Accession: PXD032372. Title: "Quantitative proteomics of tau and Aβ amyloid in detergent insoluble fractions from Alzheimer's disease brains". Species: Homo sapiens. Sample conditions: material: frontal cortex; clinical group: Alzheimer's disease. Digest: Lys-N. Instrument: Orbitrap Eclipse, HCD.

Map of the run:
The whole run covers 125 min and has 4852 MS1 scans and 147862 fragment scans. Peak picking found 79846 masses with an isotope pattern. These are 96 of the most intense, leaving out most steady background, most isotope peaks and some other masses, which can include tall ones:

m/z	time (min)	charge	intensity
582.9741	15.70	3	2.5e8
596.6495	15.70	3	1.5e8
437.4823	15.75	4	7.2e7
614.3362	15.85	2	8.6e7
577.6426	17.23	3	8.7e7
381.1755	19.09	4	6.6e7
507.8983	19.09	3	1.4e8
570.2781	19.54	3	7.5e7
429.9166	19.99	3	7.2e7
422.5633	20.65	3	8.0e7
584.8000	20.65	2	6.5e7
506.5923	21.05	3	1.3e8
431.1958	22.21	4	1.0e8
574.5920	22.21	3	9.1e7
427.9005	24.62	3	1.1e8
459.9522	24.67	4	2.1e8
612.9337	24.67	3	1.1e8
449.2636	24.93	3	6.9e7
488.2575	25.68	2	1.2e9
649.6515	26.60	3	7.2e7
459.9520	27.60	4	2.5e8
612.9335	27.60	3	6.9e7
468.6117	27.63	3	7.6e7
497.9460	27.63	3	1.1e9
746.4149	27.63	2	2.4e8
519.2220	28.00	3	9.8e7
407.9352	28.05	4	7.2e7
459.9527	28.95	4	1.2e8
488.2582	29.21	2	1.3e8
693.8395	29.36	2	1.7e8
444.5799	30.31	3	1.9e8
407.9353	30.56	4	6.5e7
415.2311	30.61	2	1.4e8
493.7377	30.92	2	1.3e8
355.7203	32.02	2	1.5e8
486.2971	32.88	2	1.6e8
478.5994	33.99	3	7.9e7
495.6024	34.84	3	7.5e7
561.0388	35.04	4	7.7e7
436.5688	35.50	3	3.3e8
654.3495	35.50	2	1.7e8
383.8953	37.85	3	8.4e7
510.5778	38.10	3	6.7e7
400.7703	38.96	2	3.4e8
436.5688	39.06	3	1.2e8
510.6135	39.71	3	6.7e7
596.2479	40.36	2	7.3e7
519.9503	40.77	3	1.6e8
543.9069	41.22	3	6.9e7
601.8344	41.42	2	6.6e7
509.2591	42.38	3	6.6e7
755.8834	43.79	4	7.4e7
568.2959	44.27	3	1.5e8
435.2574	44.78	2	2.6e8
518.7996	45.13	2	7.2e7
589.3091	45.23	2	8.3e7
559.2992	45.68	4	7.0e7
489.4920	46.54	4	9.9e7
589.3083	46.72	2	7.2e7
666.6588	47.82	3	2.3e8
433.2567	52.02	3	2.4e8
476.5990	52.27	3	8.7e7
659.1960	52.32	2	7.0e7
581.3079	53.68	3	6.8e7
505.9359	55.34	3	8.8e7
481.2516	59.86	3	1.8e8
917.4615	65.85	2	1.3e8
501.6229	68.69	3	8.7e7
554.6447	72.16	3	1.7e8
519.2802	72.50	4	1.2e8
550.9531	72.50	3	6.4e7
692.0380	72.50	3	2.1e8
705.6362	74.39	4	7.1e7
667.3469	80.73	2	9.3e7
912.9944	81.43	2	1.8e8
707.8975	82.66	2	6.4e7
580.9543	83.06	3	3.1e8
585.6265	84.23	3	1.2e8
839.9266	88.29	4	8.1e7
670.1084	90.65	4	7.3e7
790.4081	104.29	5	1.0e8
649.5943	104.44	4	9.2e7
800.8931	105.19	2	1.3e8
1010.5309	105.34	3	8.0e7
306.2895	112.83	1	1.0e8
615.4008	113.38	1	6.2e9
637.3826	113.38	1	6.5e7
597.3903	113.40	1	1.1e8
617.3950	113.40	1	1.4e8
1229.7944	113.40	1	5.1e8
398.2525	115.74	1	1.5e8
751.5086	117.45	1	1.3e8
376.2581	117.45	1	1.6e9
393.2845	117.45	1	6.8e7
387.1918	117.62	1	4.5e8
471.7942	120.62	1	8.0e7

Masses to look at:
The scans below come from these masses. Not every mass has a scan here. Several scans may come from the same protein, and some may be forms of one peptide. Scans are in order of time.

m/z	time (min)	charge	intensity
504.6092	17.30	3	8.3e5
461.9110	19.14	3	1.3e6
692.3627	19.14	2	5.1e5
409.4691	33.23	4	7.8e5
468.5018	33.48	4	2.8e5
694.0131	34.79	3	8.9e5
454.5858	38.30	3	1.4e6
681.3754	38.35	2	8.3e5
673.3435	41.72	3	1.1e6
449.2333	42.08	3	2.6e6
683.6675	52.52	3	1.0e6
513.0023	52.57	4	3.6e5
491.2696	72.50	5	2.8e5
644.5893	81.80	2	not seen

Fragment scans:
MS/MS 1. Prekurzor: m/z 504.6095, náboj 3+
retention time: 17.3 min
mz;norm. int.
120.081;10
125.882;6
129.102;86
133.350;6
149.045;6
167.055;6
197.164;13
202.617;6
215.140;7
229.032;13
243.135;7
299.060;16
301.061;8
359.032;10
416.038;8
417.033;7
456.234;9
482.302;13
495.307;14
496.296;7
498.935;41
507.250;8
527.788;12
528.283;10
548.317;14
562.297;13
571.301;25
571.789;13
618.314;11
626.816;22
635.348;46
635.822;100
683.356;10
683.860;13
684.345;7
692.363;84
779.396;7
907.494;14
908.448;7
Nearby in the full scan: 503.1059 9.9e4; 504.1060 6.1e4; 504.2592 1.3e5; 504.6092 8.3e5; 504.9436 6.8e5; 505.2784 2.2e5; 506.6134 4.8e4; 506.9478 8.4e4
First choice: KIESFGSKSGRTSK
Estimated confidence: almost certain
Source protein: Peptidyl-prolyl cis-trans isomerase F, mitochondrial (PPIF, P30405)
Annotated peaks: 635.822 = y12(2+) | 129.102 = y1-H2O | 692.363 = y13(2+) | 635.348 = y6 | 498.935 = prec-NH3(3+) | 571.301 = y11(2+) | 626.816 = y12-H2O(2+) | 907.494 = y9 | 548.317 = y5 | 562.297 = y11-H2O(2+) | 683.860 = b13(2+) M+1 | 527.788 = y10(2+) | 618.314 = y6-NH3 | 120.081 = immonium F | 683.356 = b13(2+) | 243.135 = int IE | 215.140 = int IE-CO

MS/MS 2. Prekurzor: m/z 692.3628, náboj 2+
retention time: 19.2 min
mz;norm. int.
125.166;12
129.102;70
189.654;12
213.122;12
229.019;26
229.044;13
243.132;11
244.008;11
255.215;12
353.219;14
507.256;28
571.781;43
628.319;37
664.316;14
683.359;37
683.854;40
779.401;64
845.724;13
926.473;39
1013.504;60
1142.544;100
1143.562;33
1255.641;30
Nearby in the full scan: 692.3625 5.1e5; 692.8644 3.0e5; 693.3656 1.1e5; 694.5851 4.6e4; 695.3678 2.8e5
Against scan 1, this peptide measures about 128.10 Da lighter. Moved by the same mass, divided by the ion's charge: that scan's y6 to 507.256 (y5 here), y9 to 779.401 (y8 here), y12(2+) to 571.781 (y11(2+) here), y13(2+) to 628.319 (y12(2+) here).
First choice: KIESFGSKSGRTS
Estimated confidence: almost certain
Source protein: Peptidyl-prolyl cis-trans isomerase F, mitochondrial (PPIF, P30405)
Annotated peaks: 1142.544 = y11 | 779.401 = y8 | 1013.504 = y10 | 571.781 = y11(2+) | 683.854 = prec-NH3(2+) | 926.473 = y9 | 628.319 = y12(2+) | 683.359 = prec-H2O(2+) | 1255.641 = y12 | 507.256 = y5 | 353.219 = b3-H2O

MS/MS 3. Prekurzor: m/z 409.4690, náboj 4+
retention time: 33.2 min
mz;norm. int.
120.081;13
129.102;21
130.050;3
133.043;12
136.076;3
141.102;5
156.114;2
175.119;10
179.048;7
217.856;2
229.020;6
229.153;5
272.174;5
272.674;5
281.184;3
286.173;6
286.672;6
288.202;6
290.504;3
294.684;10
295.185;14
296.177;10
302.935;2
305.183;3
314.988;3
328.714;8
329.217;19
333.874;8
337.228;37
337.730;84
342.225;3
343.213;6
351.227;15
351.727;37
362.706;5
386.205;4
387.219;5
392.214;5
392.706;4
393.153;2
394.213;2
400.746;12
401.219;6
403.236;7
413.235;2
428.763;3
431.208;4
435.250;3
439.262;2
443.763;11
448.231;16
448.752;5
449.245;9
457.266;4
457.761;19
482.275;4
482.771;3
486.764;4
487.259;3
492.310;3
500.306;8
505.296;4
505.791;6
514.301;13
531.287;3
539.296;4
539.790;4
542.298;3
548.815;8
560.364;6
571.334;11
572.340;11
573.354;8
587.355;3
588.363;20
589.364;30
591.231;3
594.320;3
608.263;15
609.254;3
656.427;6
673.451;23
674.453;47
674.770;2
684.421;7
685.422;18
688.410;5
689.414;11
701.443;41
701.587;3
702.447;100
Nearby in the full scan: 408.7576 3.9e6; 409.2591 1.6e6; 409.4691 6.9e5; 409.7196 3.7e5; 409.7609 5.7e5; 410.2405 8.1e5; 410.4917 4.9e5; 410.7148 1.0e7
First choice: KRTD(+57.02)RSILC(+57.02)C(+57.02)LR
Estimated confidence: less likely
Alternative assignments: K(+57.02)RTDRSILC(+57.02)C(+57.02)LR (less likely)
The fragments leave the site open.
Source protein: Prostaglandin E synthase 3 (PTGES3, Q15185), if the peptide is right
Annotated peaks (first sequence): 457.761 = b7(2+) | 448.231 = y3 | 608.263 = y4 | 514.301 = b8(2+) | 133.043 = immonium C(cam) | 175.119 = y1 | 449.245 = b7-NH3(2+) | 505.791 = b8-NH3(2+) | 288.202 = y2 | 401.219 = b6(2+) | 392.214 = b6-H2O(2+) | 448.752 = b7-H2O(2+) | 392.706 = b6-NH3(2+) | 431.208 = y3-NH3 | 505.296 = b8-H2O(2+) | 594.320 = b9(2+) | 591.231 = y4-NH3

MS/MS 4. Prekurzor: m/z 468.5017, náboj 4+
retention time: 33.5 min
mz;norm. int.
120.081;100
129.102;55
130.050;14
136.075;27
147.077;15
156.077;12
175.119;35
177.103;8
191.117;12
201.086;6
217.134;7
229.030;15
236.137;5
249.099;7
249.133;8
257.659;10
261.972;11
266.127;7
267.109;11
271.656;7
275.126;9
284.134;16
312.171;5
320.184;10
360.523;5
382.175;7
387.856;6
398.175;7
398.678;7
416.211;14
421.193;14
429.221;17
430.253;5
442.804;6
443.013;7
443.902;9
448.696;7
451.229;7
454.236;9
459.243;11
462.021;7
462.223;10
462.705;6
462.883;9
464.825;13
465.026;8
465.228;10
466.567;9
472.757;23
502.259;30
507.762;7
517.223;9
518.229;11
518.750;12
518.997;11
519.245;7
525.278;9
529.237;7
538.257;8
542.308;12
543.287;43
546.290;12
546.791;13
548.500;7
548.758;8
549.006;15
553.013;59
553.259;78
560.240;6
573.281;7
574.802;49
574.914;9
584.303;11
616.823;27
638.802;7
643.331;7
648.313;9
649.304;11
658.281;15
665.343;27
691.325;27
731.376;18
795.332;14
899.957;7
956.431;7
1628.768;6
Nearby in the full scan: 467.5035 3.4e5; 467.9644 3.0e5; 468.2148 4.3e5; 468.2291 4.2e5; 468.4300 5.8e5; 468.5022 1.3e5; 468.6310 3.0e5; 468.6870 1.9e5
First choice: KRGEAPFAQRIDPTRE
Estimated confidence: highly likely
Source protein: Cytochrome c oxidase assembly factor 3 homolog, mitochondrial (COA3, Q9Y2R0)
Annotated peaks: 120.081 = immonium F | 543.287 = y9(2+) | 502.259 = y4 | 616.823 = y10(2+) | 665.343 = y11(2+) | 130.050 = y1-H2O | 542.308 = b5 | 320.184 = b6(2+) | 525.278 = b5-NH3 | 443.902 = y11(3+) | 454.236 = b4-NH3 | 271.656 = b5(2+) | 507.762 = y8(2+) | 236.137 = b4(2+)

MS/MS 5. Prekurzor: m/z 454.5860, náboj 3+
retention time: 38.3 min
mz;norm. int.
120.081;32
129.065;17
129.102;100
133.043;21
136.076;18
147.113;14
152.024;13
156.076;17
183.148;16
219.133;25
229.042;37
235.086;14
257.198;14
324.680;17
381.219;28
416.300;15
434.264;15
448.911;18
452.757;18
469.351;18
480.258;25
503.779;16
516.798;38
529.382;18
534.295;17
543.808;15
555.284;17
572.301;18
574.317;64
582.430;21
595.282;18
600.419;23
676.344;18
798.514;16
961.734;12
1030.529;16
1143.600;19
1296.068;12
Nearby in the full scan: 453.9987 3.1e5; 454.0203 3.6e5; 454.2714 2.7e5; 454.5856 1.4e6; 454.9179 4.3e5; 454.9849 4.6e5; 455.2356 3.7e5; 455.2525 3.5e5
First choice: KKIVITDC(+57.02)GQLS
Estimated confidence: highly likely
Source protein: Peptidyl-prolyl cis-trans isomerase F, mitochondrial (PPIF, P30405)
Annotated peaks: 129.102 = b2(2+) | 219.133 = y2 | 582.430 = b5 | 133.043 = immonium C(cam) | 1143.600 = b10 | 469.351 = b4 | 448.911 = prec-NH3(3+) | 798.514 = b7 | 257.198 = b2

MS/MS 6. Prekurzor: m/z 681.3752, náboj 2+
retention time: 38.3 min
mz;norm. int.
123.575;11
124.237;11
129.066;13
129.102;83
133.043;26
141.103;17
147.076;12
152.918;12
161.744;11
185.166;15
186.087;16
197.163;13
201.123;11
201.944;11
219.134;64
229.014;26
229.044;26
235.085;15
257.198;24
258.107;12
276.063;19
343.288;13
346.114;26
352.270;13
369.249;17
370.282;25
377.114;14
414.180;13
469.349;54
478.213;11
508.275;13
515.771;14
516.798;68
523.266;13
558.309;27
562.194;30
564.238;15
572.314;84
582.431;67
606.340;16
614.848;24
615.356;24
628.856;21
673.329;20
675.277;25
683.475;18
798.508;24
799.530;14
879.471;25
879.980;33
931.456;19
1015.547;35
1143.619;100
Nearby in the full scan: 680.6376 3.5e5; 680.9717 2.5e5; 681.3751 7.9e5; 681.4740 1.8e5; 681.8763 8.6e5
Same neutral mass as scan 5, at another charge and at about the same time. Shared peaks include that scan's b2, b4, b5, b7, b10 and y2.
First choice: KKIVITDC(+57.02)GQLS
Estimated confidence: almost certain
Source protein: Peptidyl-prolyl cis-trans isomerase F, mitochondrial (PPIF, P30405)
Annotated peaks: 1143.619 = b10 | 572.314 = b10(2+) | 582.431 = b5 | 219.134 = y2 | 469.349 = b4 | 1015.547 = b9 | 133.043 = immonium C(cam) | 370.282 = b3 | 257.198 = b2 | 798.508 = b7 | 628.856 = b11(2+) | 276.063 = int DC(+57.02) | 683.475 = b6 | 186.087 = int GQ | 564.238 = y5 | 377.114 = int TDC(+57.02) | 352.270 = b3-H2O | 201.123 = y2-H2O

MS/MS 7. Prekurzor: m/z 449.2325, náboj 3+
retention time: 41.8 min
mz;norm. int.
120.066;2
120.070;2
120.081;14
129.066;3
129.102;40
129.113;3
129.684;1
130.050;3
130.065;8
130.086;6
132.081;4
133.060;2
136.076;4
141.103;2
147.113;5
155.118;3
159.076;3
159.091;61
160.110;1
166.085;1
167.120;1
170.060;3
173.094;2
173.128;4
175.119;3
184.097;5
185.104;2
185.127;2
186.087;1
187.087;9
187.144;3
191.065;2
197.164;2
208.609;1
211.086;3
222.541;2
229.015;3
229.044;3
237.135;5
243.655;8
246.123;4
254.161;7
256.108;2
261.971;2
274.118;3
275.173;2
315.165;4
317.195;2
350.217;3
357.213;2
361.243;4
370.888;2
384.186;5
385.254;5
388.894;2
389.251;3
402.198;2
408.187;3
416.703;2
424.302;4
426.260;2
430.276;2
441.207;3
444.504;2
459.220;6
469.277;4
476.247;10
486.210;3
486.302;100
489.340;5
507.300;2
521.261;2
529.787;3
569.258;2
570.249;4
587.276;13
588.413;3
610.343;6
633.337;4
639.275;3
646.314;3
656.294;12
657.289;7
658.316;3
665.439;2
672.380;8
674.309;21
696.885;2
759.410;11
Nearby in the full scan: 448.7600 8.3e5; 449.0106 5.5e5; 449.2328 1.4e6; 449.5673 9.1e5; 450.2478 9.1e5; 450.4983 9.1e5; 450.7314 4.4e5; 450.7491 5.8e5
First choice: KGESGQSWPRLT
Estimated confidence: almost certain
Source protein: Prostaglandin E synthase 3 (PTGES3, Q15185)
Annotated peaks: 486.302 = y4 | 159.091 = immonium W | 674.309 = b7 | 587.276 = b6 | 656.294 = b7-H2O | 759.410 = y6 | 672.380 = y5 | 243.655 = y4(2+) | 657.289 = b7-NH3 | 254.161 = int PR | 459.220 = b5 | 384.186 = b4-H2O | 246.123 = int SW-CO | 469.277 = y4-NH3 | 570.249 = b6-NH3 | 315.165 = b3 | 274.118 = int SW | 646.314 = a7 | 389.251 = y3 | 129.113 = immonium R | 441.207 = b5-H2O | 256.108 = int SW-H2O | 402.198 = b4 | 120.066 = y1 | 186.087 = int GQ

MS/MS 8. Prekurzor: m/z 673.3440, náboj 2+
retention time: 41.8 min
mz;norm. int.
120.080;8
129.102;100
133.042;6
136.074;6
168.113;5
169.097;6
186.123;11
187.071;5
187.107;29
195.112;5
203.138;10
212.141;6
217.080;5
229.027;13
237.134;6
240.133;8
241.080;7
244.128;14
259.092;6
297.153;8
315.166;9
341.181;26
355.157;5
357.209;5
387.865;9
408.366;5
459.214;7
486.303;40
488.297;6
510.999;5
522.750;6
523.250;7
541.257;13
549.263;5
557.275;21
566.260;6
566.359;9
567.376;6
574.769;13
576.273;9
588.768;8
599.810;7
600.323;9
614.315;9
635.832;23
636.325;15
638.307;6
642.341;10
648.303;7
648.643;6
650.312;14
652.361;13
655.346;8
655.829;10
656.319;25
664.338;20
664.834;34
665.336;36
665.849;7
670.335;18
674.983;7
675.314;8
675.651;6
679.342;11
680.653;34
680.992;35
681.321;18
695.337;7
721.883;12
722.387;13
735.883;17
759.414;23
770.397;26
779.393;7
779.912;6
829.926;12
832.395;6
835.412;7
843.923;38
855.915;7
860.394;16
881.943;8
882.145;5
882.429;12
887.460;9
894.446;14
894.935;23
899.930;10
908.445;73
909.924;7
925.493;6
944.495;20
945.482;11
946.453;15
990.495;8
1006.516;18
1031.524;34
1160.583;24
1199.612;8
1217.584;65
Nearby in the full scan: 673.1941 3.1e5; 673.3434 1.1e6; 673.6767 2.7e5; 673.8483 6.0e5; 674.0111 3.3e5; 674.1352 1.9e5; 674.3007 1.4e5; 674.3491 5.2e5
Same neutral mass as scan 7, at another charge and at about the same time. The peaks in common include scan 7's b3, b5, y4 and y6.
First choice: KGESGQSWPRLT
Estimated confidence: almost certain
Source protein: Prostaglandin E synthase 3 (PTGES3, Q15185)
Annotated peaks: 1217.584 = y11 | 486.303 = y4 | 665.336 = prec-NH3(2+) M+1 | 664.834 = prec-NH3(2+) | 1031.524 = y9 | 759.414 = y6 | 557.275 = b10(2+) | 944.495 = y8 | 664.338 = prec-H2O(2+) | 860.394 = b8 | 186.123 = b2 | 315.166 = b3 | 297.153 = b3-H2O | 459.214 = b5 | 169.097 = b2-NH3 | 832.395 = a8 | 168.113 = b2-H2O

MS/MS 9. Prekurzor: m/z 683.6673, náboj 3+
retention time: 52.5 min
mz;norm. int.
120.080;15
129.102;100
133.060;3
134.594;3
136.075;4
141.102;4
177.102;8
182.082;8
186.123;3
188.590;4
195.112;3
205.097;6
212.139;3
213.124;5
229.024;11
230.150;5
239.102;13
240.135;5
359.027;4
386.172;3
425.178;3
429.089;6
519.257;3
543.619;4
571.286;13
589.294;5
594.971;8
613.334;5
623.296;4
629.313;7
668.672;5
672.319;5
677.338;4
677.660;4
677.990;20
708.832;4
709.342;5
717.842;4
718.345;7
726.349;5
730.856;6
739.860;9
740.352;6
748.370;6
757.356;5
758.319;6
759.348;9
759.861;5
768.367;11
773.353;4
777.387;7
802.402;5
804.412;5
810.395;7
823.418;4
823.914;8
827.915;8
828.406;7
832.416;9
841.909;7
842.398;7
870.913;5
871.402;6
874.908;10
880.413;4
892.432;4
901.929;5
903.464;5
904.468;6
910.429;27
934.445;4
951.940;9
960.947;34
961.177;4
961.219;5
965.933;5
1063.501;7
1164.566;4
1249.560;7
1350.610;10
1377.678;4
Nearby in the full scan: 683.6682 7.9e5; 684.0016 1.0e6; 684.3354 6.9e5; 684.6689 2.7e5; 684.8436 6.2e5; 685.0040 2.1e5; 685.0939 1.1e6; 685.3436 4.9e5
First choice: KTAENFRALC(+57.02)TGEKGFGY
Estimated confidence: almost certain
Source protein: Peptidyl-prolyl cis-trans isomerase F, mitochondrial (PPIF, P30405)
Annotated peaks: 960.947 = y17(2+) | 910.429 = y16(2+) | 677.990 = prec-NH3(3+) | 120.080 = immonium F | 571.286 = y5 | 239.102 = y2 | 874.908 = y15(2+) | 739.860 = b13(2+) | 951.940 = y17-H2O(2+) | 832.416 = b15(2+) | 182.082 = y1 | 823.914 = b15-NH3(2+) | 810.395 = y14(2+) | 730.856 = b13-H2O(2+) | 213.124 = b2-NH3 | 901.929 = y16-NH3(2+) | 230.150 = b2 | 757.356 = y7 | 136.075 = immonium Y | 934.445 = b17(2+) | 677.660 = prec-H2O(3+) | 823.418 = b15-H2O(2+) | 212.139 = b2-H2O | 386.172 = y3

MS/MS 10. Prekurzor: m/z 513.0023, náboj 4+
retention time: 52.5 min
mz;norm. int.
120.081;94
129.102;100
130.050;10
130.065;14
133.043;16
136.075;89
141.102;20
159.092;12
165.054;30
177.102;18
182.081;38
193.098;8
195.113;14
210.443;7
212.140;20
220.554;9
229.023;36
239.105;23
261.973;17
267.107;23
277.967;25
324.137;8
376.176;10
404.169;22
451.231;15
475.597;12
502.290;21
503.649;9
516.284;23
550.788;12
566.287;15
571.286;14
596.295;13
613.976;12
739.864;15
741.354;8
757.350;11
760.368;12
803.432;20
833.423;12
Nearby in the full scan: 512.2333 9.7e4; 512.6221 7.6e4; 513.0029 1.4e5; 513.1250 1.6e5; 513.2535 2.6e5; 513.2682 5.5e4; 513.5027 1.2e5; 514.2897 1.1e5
Same neutral mass as scan 9, in a different charge state and at about the same time. Shared peaks include scan 9's y1, y2, y5 and y7.
First choice: KTAENFRALC(+57.02)TGEKGFGY
Estimated confidence: highly likely
Source protein: Peptidyl-prolyl cis-trans isomerase F, mitochondrial (PPIF, P30405)
Annotated peaks: 120.081 = immonium F | 136.075 = immonium Y | 182.081 = y1 | 516.284 = b9(2+) | 239.105 = y2 | 212.140 = b2-H2O | 133.043 = immonium C(cam) | 451.231 = b8-NH3(2+) | 571.286 = y5 | 596.295 = b10(2+) | 757.350 = y7

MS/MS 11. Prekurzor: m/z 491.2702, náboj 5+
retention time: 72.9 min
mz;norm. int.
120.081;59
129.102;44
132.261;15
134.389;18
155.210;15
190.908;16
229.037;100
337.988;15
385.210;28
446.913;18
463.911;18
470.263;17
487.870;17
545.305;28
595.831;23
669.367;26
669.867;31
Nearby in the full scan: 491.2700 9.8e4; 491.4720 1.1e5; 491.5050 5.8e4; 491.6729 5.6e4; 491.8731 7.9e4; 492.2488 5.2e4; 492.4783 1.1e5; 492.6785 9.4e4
First choice: KGTHFNFAIVFTDVKRPGYRV
Estimated confidence: about even
Source protein: Histone deacetylase complex subunit SAP18 (SAP18, O00422), if the peptide is right
Annotated peaks: 120.081 = immonium F | 669.867 = y11(2+) M+1 | 545.305 = y9(2+) | 669.367 = y11(2+) | 595.831 = y10(2+) | 487.870 = prec-NH3(5+)

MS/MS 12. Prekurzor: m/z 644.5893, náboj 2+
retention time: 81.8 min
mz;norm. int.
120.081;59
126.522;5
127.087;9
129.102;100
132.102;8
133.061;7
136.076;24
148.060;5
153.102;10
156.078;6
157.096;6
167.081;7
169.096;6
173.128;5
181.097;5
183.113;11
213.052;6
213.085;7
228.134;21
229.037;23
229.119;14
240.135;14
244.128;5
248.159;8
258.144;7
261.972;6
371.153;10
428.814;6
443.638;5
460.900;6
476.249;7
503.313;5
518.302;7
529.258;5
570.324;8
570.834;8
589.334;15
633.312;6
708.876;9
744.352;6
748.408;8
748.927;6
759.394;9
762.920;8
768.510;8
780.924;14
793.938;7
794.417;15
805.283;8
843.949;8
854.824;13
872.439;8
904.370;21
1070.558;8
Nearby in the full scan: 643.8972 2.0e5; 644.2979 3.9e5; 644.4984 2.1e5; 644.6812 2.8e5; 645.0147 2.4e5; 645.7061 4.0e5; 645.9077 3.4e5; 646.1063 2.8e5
First choice: unknown

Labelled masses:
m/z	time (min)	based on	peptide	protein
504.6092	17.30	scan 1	KIESFGSKSGRTSK	PPIF
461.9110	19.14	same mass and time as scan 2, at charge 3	KIESFGSKSGRTS	PPIF
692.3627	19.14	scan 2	KIESFGSKSGRTS	PPIF
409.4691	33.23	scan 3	KRTD(+57.02)RSILC(+57.02)C(+57.02)LR (only a guess)	PTGES3, if the peptide is right
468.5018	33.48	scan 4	KRGEAPFAQRIDPTRE	COA3
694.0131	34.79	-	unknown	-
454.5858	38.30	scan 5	KKIVITDC(+57.02)GQLS	PPIF
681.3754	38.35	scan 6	KKIVITDC(+57.02)GQLS	PPIF
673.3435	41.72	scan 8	KGESGQSWPRLT	PTGES3
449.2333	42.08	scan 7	KGESGQSWPRLT	PTGES3
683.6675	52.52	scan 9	KTAENFRALC(+57.02)TGEKGFGY	PPIF
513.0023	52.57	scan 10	KTAENFRALC(+57.02)TGEKGFGY	PPIF
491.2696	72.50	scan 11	KGTHFNFAIVFTDVKRPGYRV (uncertain)	SAP18, if the peptide is right
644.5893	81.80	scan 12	unknown	-

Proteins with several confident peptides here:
- Scans 1, 2, 5, 6, 9 and 10: 4 peptides of Peptidyl-prolyl cis-trans isomerase F, mitochondrial (PPIF, P30405). These scans cover residues 73-90 and 183-207 of its 207 residues.